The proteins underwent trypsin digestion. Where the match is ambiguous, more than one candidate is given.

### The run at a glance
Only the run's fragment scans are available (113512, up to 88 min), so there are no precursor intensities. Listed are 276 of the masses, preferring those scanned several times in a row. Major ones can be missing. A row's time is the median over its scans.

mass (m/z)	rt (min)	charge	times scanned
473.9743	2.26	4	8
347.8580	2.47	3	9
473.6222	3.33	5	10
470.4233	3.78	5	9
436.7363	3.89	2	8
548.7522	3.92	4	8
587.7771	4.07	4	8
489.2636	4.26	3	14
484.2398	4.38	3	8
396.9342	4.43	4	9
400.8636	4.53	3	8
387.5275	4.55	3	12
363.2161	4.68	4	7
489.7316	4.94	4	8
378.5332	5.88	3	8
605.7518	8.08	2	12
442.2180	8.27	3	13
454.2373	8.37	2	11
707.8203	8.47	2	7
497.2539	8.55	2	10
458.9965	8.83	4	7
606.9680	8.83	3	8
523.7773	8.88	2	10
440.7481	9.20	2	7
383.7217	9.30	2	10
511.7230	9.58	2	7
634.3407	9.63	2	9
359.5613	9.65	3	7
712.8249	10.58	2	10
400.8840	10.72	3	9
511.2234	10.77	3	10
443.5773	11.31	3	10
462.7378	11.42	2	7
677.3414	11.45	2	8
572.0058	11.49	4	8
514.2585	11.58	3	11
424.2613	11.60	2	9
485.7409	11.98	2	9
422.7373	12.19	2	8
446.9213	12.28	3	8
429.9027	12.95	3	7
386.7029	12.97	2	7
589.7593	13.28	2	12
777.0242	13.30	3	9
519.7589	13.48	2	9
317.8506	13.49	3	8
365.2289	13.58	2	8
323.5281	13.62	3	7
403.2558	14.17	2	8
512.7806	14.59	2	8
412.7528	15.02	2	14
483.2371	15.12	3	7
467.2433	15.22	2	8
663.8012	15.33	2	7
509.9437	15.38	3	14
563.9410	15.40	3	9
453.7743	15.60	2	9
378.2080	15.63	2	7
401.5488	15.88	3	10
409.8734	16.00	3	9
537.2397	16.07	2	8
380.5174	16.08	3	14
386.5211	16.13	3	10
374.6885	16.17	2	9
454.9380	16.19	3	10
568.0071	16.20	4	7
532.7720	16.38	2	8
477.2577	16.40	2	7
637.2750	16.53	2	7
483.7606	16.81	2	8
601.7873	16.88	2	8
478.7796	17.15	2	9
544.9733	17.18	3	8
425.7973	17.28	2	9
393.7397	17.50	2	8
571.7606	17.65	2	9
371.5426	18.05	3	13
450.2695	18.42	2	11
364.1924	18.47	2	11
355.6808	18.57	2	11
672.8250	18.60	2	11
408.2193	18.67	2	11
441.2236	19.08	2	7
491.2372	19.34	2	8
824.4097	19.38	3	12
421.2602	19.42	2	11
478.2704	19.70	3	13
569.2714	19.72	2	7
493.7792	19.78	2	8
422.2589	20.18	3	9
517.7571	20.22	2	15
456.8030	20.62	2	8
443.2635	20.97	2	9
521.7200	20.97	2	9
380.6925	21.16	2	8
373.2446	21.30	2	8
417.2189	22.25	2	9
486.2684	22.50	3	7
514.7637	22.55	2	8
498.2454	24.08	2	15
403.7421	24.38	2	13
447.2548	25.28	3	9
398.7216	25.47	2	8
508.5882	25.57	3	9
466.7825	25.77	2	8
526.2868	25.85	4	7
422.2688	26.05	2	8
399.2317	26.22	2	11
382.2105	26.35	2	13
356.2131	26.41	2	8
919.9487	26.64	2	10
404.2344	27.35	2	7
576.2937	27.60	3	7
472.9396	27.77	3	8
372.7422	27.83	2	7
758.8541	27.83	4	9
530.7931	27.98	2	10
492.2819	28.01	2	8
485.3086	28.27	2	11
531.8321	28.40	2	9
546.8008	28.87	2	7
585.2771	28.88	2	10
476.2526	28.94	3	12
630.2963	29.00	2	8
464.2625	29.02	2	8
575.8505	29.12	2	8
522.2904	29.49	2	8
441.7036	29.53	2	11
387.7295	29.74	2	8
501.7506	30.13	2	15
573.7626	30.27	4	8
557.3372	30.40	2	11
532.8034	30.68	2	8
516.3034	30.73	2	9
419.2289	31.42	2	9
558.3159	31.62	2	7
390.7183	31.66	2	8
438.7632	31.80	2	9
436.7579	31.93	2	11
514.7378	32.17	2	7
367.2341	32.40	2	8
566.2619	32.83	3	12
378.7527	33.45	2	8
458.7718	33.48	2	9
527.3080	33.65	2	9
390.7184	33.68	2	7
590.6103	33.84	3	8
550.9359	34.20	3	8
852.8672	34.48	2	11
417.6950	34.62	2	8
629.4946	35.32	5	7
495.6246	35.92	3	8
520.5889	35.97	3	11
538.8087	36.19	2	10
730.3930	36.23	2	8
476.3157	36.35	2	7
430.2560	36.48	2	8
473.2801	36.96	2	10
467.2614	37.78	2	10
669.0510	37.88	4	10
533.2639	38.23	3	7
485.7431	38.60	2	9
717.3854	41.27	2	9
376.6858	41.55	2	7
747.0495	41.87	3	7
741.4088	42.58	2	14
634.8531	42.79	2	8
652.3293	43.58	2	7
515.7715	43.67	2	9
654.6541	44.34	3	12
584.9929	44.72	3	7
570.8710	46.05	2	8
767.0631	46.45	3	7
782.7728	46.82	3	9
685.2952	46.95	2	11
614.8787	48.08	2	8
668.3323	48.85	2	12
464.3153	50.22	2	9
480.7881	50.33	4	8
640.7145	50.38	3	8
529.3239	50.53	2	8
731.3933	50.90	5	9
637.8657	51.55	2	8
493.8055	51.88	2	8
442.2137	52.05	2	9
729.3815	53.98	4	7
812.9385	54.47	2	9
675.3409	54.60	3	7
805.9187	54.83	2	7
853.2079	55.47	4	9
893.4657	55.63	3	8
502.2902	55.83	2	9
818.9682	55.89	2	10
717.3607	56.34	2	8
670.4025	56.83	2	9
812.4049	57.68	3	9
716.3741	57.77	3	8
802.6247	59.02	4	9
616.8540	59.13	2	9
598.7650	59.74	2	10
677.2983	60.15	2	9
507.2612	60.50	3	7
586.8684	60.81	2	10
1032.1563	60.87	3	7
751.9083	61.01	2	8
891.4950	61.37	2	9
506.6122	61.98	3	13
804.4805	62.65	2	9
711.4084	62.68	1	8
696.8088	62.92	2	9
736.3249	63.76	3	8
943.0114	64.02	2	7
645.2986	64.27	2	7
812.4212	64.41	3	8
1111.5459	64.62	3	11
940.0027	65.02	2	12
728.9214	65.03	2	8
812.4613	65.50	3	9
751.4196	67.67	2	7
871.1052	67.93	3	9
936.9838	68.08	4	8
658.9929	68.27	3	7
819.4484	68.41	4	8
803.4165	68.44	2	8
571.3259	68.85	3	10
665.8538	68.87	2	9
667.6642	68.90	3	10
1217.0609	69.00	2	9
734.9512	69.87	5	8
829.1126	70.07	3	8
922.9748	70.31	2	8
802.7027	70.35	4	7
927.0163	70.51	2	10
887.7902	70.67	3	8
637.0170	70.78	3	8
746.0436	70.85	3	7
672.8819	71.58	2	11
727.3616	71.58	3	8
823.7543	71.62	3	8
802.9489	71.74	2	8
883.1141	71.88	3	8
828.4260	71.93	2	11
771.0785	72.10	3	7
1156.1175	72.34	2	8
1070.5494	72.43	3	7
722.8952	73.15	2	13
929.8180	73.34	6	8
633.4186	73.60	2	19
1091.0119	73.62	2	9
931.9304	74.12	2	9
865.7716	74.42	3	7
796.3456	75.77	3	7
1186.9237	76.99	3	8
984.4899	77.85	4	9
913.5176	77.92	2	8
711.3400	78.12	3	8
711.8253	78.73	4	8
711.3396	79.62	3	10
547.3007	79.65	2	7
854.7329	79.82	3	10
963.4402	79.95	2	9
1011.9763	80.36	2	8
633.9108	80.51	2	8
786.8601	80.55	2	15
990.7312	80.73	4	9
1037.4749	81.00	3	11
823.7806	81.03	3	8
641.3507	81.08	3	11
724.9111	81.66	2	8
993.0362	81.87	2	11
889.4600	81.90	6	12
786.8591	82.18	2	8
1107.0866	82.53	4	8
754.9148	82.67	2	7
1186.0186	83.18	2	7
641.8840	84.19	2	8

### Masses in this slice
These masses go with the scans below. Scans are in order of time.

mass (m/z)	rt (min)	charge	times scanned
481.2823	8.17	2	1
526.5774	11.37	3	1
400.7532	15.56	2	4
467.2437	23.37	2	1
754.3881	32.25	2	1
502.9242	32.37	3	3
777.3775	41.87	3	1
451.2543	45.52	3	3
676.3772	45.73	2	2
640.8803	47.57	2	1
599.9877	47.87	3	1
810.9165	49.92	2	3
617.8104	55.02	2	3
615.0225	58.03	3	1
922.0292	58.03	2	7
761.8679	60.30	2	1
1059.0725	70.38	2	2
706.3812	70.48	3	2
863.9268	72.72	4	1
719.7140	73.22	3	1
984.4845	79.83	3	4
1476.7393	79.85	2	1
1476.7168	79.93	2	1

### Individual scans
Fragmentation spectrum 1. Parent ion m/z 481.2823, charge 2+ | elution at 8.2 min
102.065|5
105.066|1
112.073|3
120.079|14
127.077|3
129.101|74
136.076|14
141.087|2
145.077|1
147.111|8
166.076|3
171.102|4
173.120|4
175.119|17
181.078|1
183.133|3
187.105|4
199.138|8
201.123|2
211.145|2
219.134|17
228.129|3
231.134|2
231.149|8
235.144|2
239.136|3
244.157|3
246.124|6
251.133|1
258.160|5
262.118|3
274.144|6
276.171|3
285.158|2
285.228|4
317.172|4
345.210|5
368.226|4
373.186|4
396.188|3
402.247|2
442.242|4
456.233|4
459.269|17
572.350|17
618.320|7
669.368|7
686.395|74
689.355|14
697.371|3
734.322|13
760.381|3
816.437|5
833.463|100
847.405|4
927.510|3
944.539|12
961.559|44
Peak identities:
m/z 833.463: y7
m/z 686.395: y6
m/z 961.559: precursor
m/z 459.269: y4
m/z 572.350: y5
m/z 175.119: y1
m/z 120.079: imm. F
m/z 669.368: y6-NH3
m/z 816.437: y7-NH3
m/z 258.160: b2-H2O
m/z 373.186: b3-NH3
m/z 442.242: y4-NH3
m/z 262.118: FN internal
m/z 276.171: b2
m/z 285.158: NAV internal
Rank 1: KFNINAVR
Certainty: very high

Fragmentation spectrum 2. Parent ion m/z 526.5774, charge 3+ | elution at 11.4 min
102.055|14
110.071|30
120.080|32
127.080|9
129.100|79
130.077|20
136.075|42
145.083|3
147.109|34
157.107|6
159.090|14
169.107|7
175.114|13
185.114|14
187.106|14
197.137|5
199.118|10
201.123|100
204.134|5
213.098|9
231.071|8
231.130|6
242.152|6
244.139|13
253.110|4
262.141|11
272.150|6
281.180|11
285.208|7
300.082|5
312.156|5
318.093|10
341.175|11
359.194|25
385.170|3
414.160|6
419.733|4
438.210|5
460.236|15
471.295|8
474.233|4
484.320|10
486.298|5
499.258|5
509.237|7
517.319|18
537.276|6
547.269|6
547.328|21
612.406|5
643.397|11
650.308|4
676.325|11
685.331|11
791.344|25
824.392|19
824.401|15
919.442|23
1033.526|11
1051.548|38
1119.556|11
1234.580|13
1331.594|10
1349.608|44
Peak identities:
m/z 201.123: a2
m/z 1349.608: y12
m/z 359.194: y3
m/z 791.344: y7
m/z 919.442: y8
m/z 460.236: y4
m/z 102.055: imm. E
m/z 1234.580: y11
m/z 676.325: y6
m/z 262.141: y2
m/z 1119.556: y10
m/z 1331.594: y12-H2O
m/z 318.093: DDS internal
m/z 300.082: DDS-H2O internal
Rank 1: DLDDSIKDSETPDK
Certainty: very high

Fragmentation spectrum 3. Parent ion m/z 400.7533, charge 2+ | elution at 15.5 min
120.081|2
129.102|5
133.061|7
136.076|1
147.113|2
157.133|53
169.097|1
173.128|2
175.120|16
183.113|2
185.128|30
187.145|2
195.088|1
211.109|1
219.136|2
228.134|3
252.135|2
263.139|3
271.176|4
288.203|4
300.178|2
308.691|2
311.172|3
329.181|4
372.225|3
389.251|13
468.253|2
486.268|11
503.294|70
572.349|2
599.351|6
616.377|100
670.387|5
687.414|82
Peak identities:
m/z 616.377: y5
m/z 687.414: y6
m/z 503.294: y4
m/z 157.133: a2
m/z 185.128: b2
m/z 175.120: y1
m/z 389.251: y3
m/z 486.268: y4-NH3
m/z 599.351: y5-NH3
m/z 670.387: y6-NH3
m/z 288.203: y2
m/z 329.181: INT internal
m/z 271.176: y2-NH3
m/z 311.172: INT-H2O internal
m/z 228.134: IN internal
m/z 372.225: y3-NH3
m/z 308.691: y5 2+
m/z 300.178: y5-NH3 2+
Rank 1: LAINTIR
Certainty: high

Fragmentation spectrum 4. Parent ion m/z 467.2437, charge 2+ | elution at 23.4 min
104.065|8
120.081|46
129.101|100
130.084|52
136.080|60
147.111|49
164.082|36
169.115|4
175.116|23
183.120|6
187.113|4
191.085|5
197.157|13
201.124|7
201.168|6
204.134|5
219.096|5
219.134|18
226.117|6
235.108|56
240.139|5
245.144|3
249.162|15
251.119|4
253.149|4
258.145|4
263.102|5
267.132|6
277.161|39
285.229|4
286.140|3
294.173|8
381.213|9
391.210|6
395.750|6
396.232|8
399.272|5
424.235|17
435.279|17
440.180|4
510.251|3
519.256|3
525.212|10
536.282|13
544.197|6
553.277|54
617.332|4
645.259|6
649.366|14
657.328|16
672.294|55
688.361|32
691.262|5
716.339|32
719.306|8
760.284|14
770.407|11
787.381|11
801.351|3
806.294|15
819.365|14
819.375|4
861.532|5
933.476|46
Peak identities:
m/z 129.101: y1-H2O
m/z 553.277: b4
m/z 130.084: y1-NH3
m/z 147.111: y1
m/z 933.476: precursor
m/z 120.081: imm. F
m/z 277.161: b2
m/z 164.082: b1
m/z 716.339: b5
m/z 424.235: b3
m/z 657.328: y5
m/z 787.381: b6
m/z 770.407: y6
m/z 381.213: y3
m/z 396.232: a3
m/z 201.124: y2-NH3
m/z 440.180: FEY internal
m/z 510.251: y4
Rank 1: [Delta:H(2)C(2)]-HLFEYAK
Certainty: high

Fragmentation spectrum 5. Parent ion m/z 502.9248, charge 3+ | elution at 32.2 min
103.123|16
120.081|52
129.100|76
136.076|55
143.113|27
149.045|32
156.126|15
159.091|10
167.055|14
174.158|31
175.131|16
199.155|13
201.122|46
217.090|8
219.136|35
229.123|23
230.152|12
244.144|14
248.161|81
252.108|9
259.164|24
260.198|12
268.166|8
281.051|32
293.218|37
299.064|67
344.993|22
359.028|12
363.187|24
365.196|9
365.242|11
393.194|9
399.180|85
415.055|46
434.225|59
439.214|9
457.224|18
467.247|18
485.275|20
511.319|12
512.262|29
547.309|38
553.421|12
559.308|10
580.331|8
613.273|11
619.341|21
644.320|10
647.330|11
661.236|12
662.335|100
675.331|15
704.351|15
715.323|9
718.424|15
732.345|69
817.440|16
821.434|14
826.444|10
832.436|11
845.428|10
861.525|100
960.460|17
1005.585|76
Peak identities:
m/z 662.335: y6
m/z 399.180: b3
m/z 248.161: y2
m/z 732.345: b6
m/z 434.225: y4
m/z 136.076: imm. Y
m/z 120.081: imm. F
m/z 547.309: y5
m/z 512.262: b4
m/z 363.187: y3
m/z 960.460: b8
m/z 817.440: a7
m/z 704.351: a6
m/z 675.331: b5
m/z 230.152: y2-H2O
m/z 647.330: a5
m/z 832.436: y8
m/z 644.320: y6-H2O
m/z 845.428: b7
m/z 715.323: b6-NH3
m/z 365.196: NHI internal
Rank 1: FNHIYGIDLADTK
Certainty: very high

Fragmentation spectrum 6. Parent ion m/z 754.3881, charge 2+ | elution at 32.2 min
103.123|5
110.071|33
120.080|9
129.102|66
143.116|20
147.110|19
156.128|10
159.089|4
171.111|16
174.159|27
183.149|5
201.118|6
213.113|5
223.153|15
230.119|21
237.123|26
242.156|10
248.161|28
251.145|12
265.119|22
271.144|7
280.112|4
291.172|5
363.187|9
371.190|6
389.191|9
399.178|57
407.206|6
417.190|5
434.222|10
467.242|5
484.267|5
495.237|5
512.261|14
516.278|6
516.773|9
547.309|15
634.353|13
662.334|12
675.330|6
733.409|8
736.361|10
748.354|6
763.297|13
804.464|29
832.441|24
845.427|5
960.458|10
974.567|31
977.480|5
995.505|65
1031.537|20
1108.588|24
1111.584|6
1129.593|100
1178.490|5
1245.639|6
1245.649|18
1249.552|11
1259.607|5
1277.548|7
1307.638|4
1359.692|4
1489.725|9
Peak identities:
m/z 129.102: y1-H2O
m/z 995.505: y9
m/z 399.178: b3
m/z 110.071: imm. H
m/z 248.161: y2
m/z 832.441: y8
m/z 1108.588: y10
m/z 1245.649: y11
m/z 547.309: y5
m/z 512.261: b4
m/z 662.334: y6
m/z 434.222: y4
m/z 960.458: b8
m/z 363.187: y3
m/z 120.080: imm. F
m/z 675.330: b5
m/z 484.267: a4
m/z 495.237: b4-NH3
m/z 845.427: b7
m/z 1259.607: b11
m/z 1359.692: y12
Rank 1: FNHIYGIDLADTK via the M+1 peak
Certainty: very high

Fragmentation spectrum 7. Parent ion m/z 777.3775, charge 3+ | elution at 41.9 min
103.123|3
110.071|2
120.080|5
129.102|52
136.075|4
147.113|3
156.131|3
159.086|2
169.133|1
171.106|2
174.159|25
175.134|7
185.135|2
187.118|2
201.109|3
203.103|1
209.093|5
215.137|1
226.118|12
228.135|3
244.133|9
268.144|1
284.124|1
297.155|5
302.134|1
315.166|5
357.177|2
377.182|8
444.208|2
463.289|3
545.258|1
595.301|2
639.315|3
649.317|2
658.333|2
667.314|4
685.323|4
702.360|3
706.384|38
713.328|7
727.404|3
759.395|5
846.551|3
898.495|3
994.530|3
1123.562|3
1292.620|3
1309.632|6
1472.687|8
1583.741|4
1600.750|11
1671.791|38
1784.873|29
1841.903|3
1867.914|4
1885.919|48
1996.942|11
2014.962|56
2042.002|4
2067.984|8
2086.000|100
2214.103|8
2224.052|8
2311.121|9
Peak identities:
m/z 2086.000: y17
m/z 2014.962: y16
m/z 1885.919: y15
m/z 1671.791: y13
m/z 1784.873: y14
m/z 226.118: b2-H2O
m/z 1600.750: y12
m/z 1996.942: y16-H2O
m/z 244.133: b2
m/z 2067.984: y17-H2O
m/z 377.182: QFT internal
m/z 1472.687: y11
m/z 2214.103: y18
m/z 1309.632: y10
m/z 297.155: b3-H2O
m/z 120.080: imm. F
m/z 315.166: b3
m/z 1583.741: y12-NH3
m/z 1867.914: y15-H2O
m/z 136.075: imm. Y
m/z 1123.562: y8
m/z 1292.620: y10-NH3
m/z 994.530: y7
m/z 702.360: y5-NH3
m/z 444.208: b4
m/z 658.333: b6
m/z 545.258: b5
m/z 215.137: TL internal
m/z 203.103: TT internal
m/z 302.134: AET internal
m/z 284.124: AET-H2O internal
Rank 1: DKAETLAQYGEEQFTTWRR via the M+1 peak
Certainty: very high

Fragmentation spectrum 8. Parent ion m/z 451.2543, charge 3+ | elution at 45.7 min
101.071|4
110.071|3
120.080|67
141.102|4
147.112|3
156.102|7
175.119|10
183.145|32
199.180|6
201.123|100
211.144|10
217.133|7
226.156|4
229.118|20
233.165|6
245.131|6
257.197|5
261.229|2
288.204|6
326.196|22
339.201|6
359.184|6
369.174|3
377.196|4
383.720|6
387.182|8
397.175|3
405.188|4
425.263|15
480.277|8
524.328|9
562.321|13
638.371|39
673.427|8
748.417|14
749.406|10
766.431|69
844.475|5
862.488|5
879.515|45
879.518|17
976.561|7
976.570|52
Peak identities:
m/z 201.123: a2
m/z 766.431: y6
m/z 120.080: imm. F
m/z 976.570: y8
m/z 879.515: y7
m/z 638.371: y5
m/z 326.196: y8 3+
m/z 229.118: b2
m/z 425.263: y3
m/z 562.321: y9 2+
m/z 749.406: y6-NH3
m/z 211.144: PL internal
m/z 175.119: y1
m/z 524.328: y4
m/z 480.277: y8-NH3 2+
m/z 217.133: FP-CO internal
m/z 339.201: PLQ internal
m/z 245.131: FP internal
m/z 383.720: y6 2+
m/z 288.204: y2
m/z 862.488: y7-NH3
m/z 101.071: imm. Q
m/z 110.071: imm. H
Rank 1: DIFPLQNVHIR
Certainty: very high

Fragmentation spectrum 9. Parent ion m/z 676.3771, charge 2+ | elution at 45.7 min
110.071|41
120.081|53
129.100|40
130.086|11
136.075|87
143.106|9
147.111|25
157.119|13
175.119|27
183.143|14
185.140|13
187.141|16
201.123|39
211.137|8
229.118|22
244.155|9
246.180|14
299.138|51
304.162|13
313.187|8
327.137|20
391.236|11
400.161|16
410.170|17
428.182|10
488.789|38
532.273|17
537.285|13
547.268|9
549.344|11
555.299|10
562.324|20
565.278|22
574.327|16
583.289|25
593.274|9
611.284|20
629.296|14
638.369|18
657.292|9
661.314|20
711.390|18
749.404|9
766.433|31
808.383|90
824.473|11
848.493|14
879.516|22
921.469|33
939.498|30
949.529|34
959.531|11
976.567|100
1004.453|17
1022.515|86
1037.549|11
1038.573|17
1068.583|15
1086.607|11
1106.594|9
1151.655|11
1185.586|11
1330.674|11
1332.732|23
Same neutral mass as scan 8, in a different charge state and at about the same time. The peaks in common include that scan's b2, y1, y5, y6, y7, y8 and y9 2+.
Peak identities:
m/z 976.567: y8
m/z 120.081: imm. F
m/z 110.071: imm. H
m/z 201.123: a2
m/z 488.789: y8 2+
m/z 766.433: y6
m/z 175.119: y1
m/z 229.118: b2
m/z 879.516: y7
m/z 562.324: y9 2+
m/z 638.369: y5
m/z 749.404: y6-NH3
Rank 1: DIFPLQNVHIR
Certainty: very high

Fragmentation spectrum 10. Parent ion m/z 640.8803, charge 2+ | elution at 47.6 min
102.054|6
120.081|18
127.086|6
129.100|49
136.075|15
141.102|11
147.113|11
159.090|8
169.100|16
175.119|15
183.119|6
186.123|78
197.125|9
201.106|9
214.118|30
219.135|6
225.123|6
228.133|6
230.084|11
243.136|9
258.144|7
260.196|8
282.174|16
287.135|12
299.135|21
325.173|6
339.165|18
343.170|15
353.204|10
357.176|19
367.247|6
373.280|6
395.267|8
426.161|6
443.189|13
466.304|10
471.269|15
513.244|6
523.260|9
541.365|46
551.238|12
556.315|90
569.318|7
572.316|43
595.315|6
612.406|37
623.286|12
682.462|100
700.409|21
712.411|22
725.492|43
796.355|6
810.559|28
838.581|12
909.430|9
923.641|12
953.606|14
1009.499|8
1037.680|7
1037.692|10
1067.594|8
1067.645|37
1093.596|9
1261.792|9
Peak identities:
m/z 186.123: a2
m/z 129.100: y1-H2O
m/z 541.365: y5
m/z 725.492: y7
m/z 1067.645: y10
m/z 612.406: y6
m/z 214.118: b2
m/z 953.606: y9
m/z 443.189: b4
m/z 838.581: y8
m/z 147.113: y1
m/z 395.267: IIAP internal
m/z 260.196: y2
m/z 426.161: b4-NH3
m/z 373.280: y3
Rank 1: NVNDIIAPALIK
Certainty: very high

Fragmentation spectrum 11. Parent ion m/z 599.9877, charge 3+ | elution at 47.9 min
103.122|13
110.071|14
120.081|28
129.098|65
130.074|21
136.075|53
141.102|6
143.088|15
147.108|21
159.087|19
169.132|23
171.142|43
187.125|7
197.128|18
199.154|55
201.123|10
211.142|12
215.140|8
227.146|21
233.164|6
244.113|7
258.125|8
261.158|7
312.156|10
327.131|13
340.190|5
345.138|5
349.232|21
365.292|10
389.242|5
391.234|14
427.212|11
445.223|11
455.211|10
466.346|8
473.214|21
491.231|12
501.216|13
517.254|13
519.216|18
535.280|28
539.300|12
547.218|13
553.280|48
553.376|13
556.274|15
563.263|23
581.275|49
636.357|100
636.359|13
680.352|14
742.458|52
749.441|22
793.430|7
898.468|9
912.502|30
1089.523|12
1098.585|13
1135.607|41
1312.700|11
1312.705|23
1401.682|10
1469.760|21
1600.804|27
Peak identities: no assignments
Rank 1: not identified

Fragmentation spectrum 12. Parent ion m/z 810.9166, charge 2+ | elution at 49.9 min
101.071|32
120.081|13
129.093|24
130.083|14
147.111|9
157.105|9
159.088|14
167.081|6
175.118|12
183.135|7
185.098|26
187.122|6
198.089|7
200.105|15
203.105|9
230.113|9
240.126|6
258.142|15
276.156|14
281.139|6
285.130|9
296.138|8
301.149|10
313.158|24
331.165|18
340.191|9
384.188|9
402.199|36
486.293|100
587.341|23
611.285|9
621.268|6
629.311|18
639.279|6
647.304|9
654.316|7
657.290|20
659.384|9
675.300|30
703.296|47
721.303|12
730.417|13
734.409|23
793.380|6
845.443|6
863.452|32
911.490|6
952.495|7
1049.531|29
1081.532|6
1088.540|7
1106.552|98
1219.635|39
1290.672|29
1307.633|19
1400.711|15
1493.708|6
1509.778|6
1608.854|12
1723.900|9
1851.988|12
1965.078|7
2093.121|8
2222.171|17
Peak identities:
m/z 486.293: y4
m/z 1106.552: y9
m/z 1219.635: y10
m/z 402.199: b4
m/z 101.071: imm. Q
m/z 863.452: y7
m/z 1049.531: y8
m/z 1290.672: y11
m/z 734.409: y6
m/z 587.341: y5
m/z 331.165: b3
m/z 258.142: y2-H2O
m/z 1400.711: y12-H2O
m/z 200.105: QA internal
m/z 276.156: y2
m/z 120.081: imm. F
m/z 301.149: TQA internal
m/z 147.111: y1
m/z 230.113: TQ internal
m/z 384.188: b4-H2O
m/z 203.105: b2
m/z 1088.540: y9-H2O
m/z 845.443: y7-H2O
Rank 1: TTQALGWEFTPIEK
Certainty: very high

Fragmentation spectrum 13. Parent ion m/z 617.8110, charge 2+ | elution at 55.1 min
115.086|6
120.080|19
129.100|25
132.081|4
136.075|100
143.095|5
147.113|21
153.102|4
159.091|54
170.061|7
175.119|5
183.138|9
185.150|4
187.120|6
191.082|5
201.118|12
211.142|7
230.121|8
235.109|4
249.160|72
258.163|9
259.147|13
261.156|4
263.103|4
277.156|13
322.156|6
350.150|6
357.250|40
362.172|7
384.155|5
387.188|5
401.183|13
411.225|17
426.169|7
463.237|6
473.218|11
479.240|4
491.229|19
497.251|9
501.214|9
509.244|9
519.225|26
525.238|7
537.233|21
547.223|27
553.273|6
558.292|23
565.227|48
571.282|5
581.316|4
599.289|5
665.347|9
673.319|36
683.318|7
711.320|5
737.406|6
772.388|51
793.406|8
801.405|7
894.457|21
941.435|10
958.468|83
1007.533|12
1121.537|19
Peak identities:
m/z 136.075: imm. Y
m/z 958.468: y7
m/z 249.160: a2
m/z 159.091: imm. W
m/z 772.388: y6
m/z 673.319: y5
m/z 558.292: y4
m/z 147.113: y1
m/z 120.080: imm. F
m/z 1121.537: y8
m/z 411.225: y3
m/z 401.183: WVD internal
m/z 277.156: b2
m/z 259.147: b2-H2O
m/z 941.435: y7-NH3
m/z 362.172: VDF internal
m/z 426.169: DFY internal
m/z 525.238: VDFY internal
m/z 322.156: YW-CO internal
m/z 463.237: b3
m/z 350.150: YW internal
m/z 263.103: DF internal
m/z 235.109: DF-CO internal
Rank 1: LYWVDFYTK
Certainty: very high

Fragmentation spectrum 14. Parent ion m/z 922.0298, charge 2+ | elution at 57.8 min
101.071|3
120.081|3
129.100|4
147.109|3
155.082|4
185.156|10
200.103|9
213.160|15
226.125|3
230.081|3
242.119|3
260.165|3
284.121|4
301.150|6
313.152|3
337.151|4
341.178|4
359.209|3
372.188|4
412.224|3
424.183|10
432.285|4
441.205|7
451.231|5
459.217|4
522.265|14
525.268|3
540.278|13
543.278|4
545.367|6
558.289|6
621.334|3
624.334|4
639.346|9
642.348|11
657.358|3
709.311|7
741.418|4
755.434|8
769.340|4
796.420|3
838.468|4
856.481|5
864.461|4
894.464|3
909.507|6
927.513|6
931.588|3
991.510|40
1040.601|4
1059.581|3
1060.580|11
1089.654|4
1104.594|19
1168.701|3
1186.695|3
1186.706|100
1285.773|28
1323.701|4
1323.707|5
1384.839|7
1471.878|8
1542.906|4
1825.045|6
Peak identities:
m/z 1186.706: y12
m/z 1285.773: y13
m/z 213.160: LV internal
m/z 540.278: b6-H2O
m/z 639.346: b7-H2O
m/z 200.103: b2
m/z 1471.878: y15
m/z 1384.839: y14
m/z 441.205: b5-H2O
m/z 545.367: y5
m/z 558.289: b6
m/z 301.150: b3
m/z 543.278: PSASSL internal
m/z 284.121: b3-NH3
m/z 432.285: y4
m/z 1089.654: y11
m/z 1542.906: y16
m/z 459.217: b5
m/z 372.188: b4
m/z 657.358: b7
m/z 931.588: y9
m/z 101.071: a1
m/z 894.464: b10-H2O
m/z 1168.701: y12-H2O
Rank 1: QATASVVPSASSLVITALK
Certainty: very high

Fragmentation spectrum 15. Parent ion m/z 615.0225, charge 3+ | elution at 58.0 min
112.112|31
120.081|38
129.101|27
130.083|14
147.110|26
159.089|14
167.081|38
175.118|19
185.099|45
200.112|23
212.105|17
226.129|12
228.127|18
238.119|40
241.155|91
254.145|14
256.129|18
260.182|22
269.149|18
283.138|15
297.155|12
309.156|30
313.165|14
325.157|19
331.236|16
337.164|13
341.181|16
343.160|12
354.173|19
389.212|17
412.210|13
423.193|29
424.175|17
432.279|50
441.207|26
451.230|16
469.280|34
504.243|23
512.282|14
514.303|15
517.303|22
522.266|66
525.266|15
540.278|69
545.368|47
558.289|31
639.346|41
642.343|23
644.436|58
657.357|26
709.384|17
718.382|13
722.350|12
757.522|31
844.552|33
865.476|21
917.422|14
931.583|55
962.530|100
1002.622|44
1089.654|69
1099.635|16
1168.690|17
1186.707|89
The same neutral mass as scan 14, in a different charge state and at about the same time. The peaks in common include that scan's b6, b7, y4, y5, y9, y11 and y12.
Peak identities:
m/z 1186.707: y12
m/z 1089.654: y11
m/z 540.278: b6-H2O
m/z 644.436: y6
m/z 931.583: y9
m/z 432.279: y4
m/z 545.368: y5
m/z 1002.622: y10
m/z 639.346: b7-H2O
m/z 238.119: PSA-H2O internal
m/z 844.552: y8
m/z 558.289: b6
m/z 757.522: y7
m/z 129.101: y1-H2O
m/z 441.207: b5-H2O
m/z 657.357: b7
m/z 256.129: PSA internal
m/z 1168.690: y12-H2O
m/z 331.236: y3
m/z 283.138: b3-H2O
m/z 343.160: PSAS internal
Rank 1: QATASVVPSASSLVITALK
Certainty: very high

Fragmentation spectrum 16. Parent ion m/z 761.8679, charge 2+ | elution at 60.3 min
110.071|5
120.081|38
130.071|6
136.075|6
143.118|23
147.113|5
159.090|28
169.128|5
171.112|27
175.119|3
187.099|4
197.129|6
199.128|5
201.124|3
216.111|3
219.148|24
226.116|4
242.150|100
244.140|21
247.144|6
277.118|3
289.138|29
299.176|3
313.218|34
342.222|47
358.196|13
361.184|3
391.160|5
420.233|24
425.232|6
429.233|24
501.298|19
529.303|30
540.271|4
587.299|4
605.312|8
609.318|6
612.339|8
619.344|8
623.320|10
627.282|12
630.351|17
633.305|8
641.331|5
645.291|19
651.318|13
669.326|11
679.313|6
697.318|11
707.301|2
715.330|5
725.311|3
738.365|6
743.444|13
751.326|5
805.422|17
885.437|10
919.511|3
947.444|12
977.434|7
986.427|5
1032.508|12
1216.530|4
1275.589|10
Peak identities:
m/z 120.081: imm. F
m/z 219.148: a2
m/z 1032.508: y8
m/z 1275.589: y10
m/z 885.437: y7
m/z 679.313: y11-NH3 2+
m/z 136.075: imm. Y
m/z 609.318: y5
m/z 247.144: b2
m/z 738.365: y6
m/z 147.113: y1
m/z 361.184: b3
Rank 1: FVNEFFEIADYK via the M+1 peak
Certainty: high

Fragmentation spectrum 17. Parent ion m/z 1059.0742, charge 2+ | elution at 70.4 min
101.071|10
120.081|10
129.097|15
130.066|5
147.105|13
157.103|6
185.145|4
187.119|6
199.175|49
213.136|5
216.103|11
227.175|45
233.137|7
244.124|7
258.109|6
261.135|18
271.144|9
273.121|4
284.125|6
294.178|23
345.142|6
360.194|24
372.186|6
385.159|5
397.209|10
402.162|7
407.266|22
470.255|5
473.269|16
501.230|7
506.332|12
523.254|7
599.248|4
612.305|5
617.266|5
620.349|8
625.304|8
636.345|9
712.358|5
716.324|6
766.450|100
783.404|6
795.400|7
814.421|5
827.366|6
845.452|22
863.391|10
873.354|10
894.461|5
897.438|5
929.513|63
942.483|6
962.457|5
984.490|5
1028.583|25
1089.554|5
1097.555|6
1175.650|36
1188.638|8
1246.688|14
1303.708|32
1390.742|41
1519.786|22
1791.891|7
Peak identities:
m/z 766.450: y6
m/z 929.513: y7
m/z 227.175: b2
m/z 1390.742: y12
m/z 1175.650: y9
m/z 1303.708: y11
m/z 1028.583: y8
m/z 360.194: VYP internal
m/z 294.178: y2
m/z 1519.786: y13
m/z 407.266: y3
m/z 1246.688: y10
m/z 506.332: y4
m/z 101.071: imm. Q
m/z 120.081: imm. F
m/z 1188.638: b12
m/z 523.254: VYPY internal
m/z 402.162: GSQE internal
m/z 1791.891: y16
m/z 345.142: SQE internal
m/z 258.109: QE internal
m/z 942.483: b10
m/z 372.186: VGSQ internal
m/z 1089.554: b11
m/z 814.421: b8
m/z 273.121: GSQ internal
Rank 1: LIVGSQESGAFVYPYVIFK
Certainty: very high

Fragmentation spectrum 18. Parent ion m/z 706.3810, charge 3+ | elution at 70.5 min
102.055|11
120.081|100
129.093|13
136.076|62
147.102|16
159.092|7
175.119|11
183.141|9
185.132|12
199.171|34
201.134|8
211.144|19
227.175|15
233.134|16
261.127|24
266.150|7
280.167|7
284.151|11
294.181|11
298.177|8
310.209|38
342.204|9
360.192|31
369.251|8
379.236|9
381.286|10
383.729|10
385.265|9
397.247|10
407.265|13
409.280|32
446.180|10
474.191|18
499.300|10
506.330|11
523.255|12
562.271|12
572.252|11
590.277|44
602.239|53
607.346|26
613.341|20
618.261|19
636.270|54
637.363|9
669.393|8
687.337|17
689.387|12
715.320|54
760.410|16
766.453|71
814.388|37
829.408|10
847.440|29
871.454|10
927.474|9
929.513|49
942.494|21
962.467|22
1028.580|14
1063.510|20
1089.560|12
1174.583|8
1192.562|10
The same neutral mass as scan 17, in a different charge state and at about the same time. Recurring here: that scan's b10, b11, y2, y3, y4, y6, y7 and y8.
Peak identities:
m/z 120.081: imm. F
m/z 766.453: y6
m/z 136.076: imm. Y
m/z 929.513: y7
m/z 360.192: VYP internal
m/z 942.494: b10
m/z 227.175: b2
m/z 1028.580: y8
m/z 407.265: y3
m/z 523.255: VYPY internal
m/z 1089.560: b11
m/z 294.181: y2
m/z 506.330: y4
m/z 102.055: imm. E
m/z 871.454: b9
m/z 383.729: y6 2+
m/z 669.393: y5
Rank 1: LIVGSQESGAFVYPYVIFK
Certainty: very high

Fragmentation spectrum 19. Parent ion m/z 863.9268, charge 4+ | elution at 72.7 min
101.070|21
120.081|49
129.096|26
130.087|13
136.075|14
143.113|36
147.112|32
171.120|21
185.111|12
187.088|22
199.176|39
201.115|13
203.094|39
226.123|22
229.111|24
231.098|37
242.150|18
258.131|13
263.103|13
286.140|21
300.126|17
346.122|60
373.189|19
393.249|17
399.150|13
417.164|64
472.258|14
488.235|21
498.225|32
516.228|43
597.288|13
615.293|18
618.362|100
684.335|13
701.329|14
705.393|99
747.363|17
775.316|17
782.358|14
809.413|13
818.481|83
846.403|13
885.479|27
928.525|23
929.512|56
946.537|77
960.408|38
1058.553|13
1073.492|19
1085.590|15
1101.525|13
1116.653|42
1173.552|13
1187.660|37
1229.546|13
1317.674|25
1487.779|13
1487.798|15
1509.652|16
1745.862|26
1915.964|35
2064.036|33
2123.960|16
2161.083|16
Peak identities:
m/z 618.362: y5
m/z 705.393: y6
m/z 818.481: y7
m/z 946.537: y8
m/z 417.164: b4
m/z 346.122: b3
m/z 929.512: y8-NH3
m/z 120.081: imm. F
m/z 516.228: b5
m/z 1116.653: y10
m/z 1187.660: y11
m/z 231.098: b2
m/z 147.112: y1
m/z 498.225: b5-H2O
m/z 928.525: y8-H2O
m/z 286.140: DAV internal
m/z 101.070: imm. Q
m/z 488.235: a5
m/z 373.189: PQF internal
m/z 242.150: IQ internal
m/z 615.293: b6
m/z 393.249: y3
m/z 2123.960: b20
m/z 472.258: PQFV internal
m/z 399.150: b4-H2O
m/z 130.087: y1-NH3
m/z 597.288: b6-H2O
m/z 263.103: DF internal
Rank 1: TEDAVVSSDFLGDTHSSIFDAAAGIQLSPQFVK
Certainty: high

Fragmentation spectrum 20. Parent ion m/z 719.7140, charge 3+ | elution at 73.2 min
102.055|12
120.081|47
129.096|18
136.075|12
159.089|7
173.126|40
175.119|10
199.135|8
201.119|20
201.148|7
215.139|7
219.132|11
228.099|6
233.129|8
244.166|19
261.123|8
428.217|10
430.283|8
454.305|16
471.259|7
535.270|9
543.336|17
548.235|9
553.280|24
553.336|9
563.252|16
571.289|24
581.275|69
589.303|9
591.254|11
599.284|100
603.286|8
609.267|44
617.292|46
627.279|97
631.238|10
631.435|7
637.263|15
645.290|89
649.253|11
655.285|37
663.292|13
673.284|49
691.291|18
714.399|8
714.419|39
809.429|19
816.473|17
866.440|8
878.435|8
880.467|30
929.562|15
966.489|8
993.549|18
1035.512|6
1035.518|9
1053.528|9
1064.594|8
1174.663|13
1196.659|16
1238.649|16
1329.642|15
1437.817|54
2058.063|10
Peak identities:
m/z 120.081: imm. F
m/z 714.419: y6
m/z 244.166: y2
m/z 454.305: y4
m/z 1329.642: b11
m/z 102.055: imm. E
m/z 136.075: imm. Y
m/z 1053.528: b9
m/z 966.489: b8
m/z 1035.512: b9-H2O
Rank 1: KVIDFFSESFEIPYPLPK via the M+1 peak
Certainty: moderate

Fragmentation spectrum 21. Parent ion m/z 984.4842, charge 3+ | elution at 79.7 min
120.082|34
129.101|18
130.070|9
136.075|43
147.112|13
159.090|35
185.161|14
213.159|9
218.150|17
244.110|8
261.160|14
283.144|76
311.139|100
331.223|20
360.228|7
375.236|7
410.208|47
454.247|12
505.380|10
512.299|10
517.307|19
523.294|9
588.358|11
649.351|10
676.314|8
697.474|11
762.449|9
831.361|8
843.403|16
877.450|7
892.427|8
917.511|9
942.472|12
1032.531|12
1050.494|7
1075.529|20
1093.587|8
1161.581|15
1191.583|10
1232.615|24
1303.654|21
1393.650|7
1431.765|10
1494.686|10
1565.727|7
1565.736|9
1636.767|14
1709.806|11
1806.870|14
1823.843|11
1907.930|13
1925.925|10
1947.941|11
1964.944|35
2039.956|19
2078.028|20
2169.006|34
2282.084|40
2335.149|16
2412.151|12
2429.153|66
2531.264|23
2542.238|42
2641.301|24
Peak identities:
m/z 311.139: b2
m/z 283.144: a2
m/z 2429.153: y21
m/z 410.208: b3
m/z 136.075: imm. Y
m/z 2542.238: y22
m/z 2282.084: y20
m/z 159.090: imm. W
m/z 2169.006: y19
m/z 120.082: imm. F
m/z 2641.301: y23
m/z 1232.615: y11
m/z 1303.654: y12
m/z 2039.956: y18
m/z 129.101: y1-H2O
m/z 218.150: y2
m/z 1161.581: y10
m/z 261.160: IF internal
m/z 1806.870: y16-H2O
m/z 147.112: y1
m/z 1032.531: y9
m/z 1925.925: y17
m/z 523.294: b4
m/z 917.511: y8
m/z 213.159: VI internal
m/z 360.228: VIF internal
Rank 1: FYVIFLENTDYDKAAEDESLAWLAK
Certainty: very high

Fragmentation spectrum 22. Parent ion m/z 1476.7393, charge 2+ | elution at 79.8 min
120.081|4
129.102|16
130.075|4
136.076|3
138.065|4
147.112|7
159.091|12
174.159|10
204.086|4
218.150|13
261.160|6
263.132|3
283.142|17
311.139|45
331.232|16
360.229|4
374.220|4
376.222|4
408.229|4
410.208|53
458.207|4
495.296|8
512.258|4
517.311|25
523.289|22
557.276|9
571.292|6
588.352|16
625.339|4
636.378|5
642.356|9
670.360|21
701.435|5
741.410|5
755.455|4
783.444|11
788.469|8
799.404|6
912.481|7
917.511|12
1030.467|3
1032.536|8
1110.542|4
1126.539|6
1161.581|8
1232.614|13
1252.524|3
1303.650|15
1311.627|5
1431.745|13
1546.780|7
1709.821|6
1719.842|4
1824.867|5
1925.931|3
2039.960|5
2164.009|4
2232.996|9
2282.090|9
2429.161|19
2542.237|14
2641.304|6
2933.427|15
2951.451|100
Peak identities:
m/z 2951.451: precursor
m/z 410.208: b3
m/z 311.139: b2
m/z 517.311: y4
m/z 523.289: b4
m/z 670.360: b5
m/z 2429.161: y21
m/z 283.142: a2
m/z 129.102: y1-H2O
m/z 331.232: y3
m/z 588.352: y5
m/z 1303.650: y12
m/z 2542.237: y22
m/z 1232.614: y11
m/z 218.150: y2
m/z 1431.745: y13
m/z 159.091: imm. W
m/z 917.511: y8
m/z 783.444: b6
m/z 2232.996: b19-H2O
m/z 2282.090: y20
m/z 495.296: a4
m/z 1032.536: y9
m/z 1161.581: y10
m/z 788.469: y7
m/z 1546.780: y14
m/z 912.481: b7
m/z 147.112: y1
m/z 2641.304: y23
m/z 261.160: IF internal
m/z 1709.821: y15
m/z 1824.867: y16
m/z 2039.960: y18
m/z 701.435: y6
m/z 1719.842: b14
m/z 376.222: YVI internal
m/z 360.229: VIF internal
m/z 120.081: imm. F
m/z 2164.009: b18
m/z 1110.542: b9-NH3
m/z 1925.931: y17
m/z 136.076: imm. Y
Rank 1: FYVIFLENTDYDKAAEDESLAWLAK via the M+1 peak
Certainty: high

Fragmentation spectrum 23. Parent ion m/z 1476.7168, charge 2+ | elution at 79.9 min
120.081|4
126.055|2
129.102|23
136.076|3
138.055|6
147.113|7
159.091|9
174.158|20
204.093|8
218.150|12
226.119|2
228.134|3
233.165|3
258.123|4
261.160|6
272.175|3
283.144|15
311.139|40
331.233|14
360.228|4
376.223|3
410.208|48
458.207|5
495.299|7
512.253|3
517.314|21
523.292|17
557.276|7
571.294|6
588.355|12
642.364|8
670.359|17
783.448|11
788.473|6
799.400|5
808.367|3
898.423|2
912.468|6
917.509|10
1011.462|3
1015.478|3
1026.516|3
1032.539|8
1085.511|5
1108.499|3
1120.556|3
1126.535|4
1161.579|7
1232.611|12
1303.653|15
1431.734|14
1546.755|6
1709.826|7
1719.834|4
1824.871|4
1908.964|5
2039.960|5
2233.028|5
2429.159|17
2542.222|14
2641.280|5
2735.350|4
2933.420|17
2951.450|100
Peak identities:
m/z 2951.450: precursor
m/z 410.208: b3
m/z 311.139: b2
m/z 129.102: y1-H2O
m/z 517.314: y4
m/z 2429.159: y21
m/z 523.292: b4
m/z 670.359: b5
m/z 1303.653: y12
m/z 283.144: a2
m/z 2542.222: y22
m/z 331.233: y3
m/z 1431.734: y13
m/z 1232.611: y11
m/z 588.355: y5
m/z 218.150: y2
m/z 783.448: b6
m/z 917.509: y8
m/z 159.091: imm. W
m/z 1032.539: y9
m/z 642.364: a5
m/z 495.299: a4
m/z 1709.826: y15
m/z 1161.579: y10
m/z 147.113: y1
m/z 788.473: y7
m/z 261.160: IF internal
m/z 1546.755: y14
m/z 2641.280: y23
m/z 2039.960: y18
m/z 2233.028: b19-H2O
m/z 360.228: VIF internal
m/z 258.123: AW internal
m/z 120.081: imm. F
m/z 1824.871: y16
m/z 1719.834: b14
m/z 136.076: imm. Y
m/z 1011.462: y18-H2O 2+
m/z 1026.516: b8
m/z 233.165: IF-CO internal
m/z 376.223: YVI internal
Rank 1: FYVIFLENTDYDKAAEDESLAWLAK via the M+1 peak
Certainty: very high

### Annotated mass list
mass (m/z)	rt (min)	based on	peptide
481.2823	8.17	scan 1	KFNINAVR
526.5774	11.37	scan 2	DLDDSIKDSETPDK
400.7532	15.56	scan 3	LAINTIR
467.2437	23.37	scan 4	[Delta:H(2)C(2)]-HLFEYAK
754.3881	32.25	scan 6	FNHIYGIDLADTK via the M+1 peak
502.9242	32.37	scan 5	FNHIYGIDLADTK
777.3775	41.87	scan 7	DKAETLAQYGEEQFTTWRR via the M+1 peak
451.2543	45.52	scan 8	DIFPLQNVHIR
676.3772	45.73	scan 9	DIFPLQNVHIR
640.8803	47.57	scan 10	NVNDIIAPALIK
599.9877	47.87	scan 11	not assigned
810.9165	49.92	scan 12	TTQALGWEFTPIEK
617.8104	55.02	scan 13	LYWVDFYTK
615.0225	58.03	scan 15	QATASVVPSASSLVITALK
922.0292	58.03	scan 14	QATASVVPSASSLVITALK
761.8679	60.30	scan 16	FVNEFFEIADYK via the M+1 peak
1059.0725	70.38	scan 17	LIVGSQESGAFVYPYVIFK
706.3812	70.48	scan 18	LIVGSQESGAFVYPYVIFK
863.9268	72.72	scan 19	TEDAVVSSDFLGDTHSSIFDAAAGIQLSPQFVK
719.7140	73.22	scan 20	KVIDFFSESFEIPYPLPK via the M+1 peak (uncertain)
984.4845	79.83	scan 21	FYVIFLENTDYDKAAEDESLAWLAK
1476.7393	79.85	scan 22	FYVIFLENTDYDKAAEDESLAWLAK via the M+1 peak
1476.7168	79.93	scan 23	FYVIFLENTDYDKAAEDESLAWLAK via the M+1 peak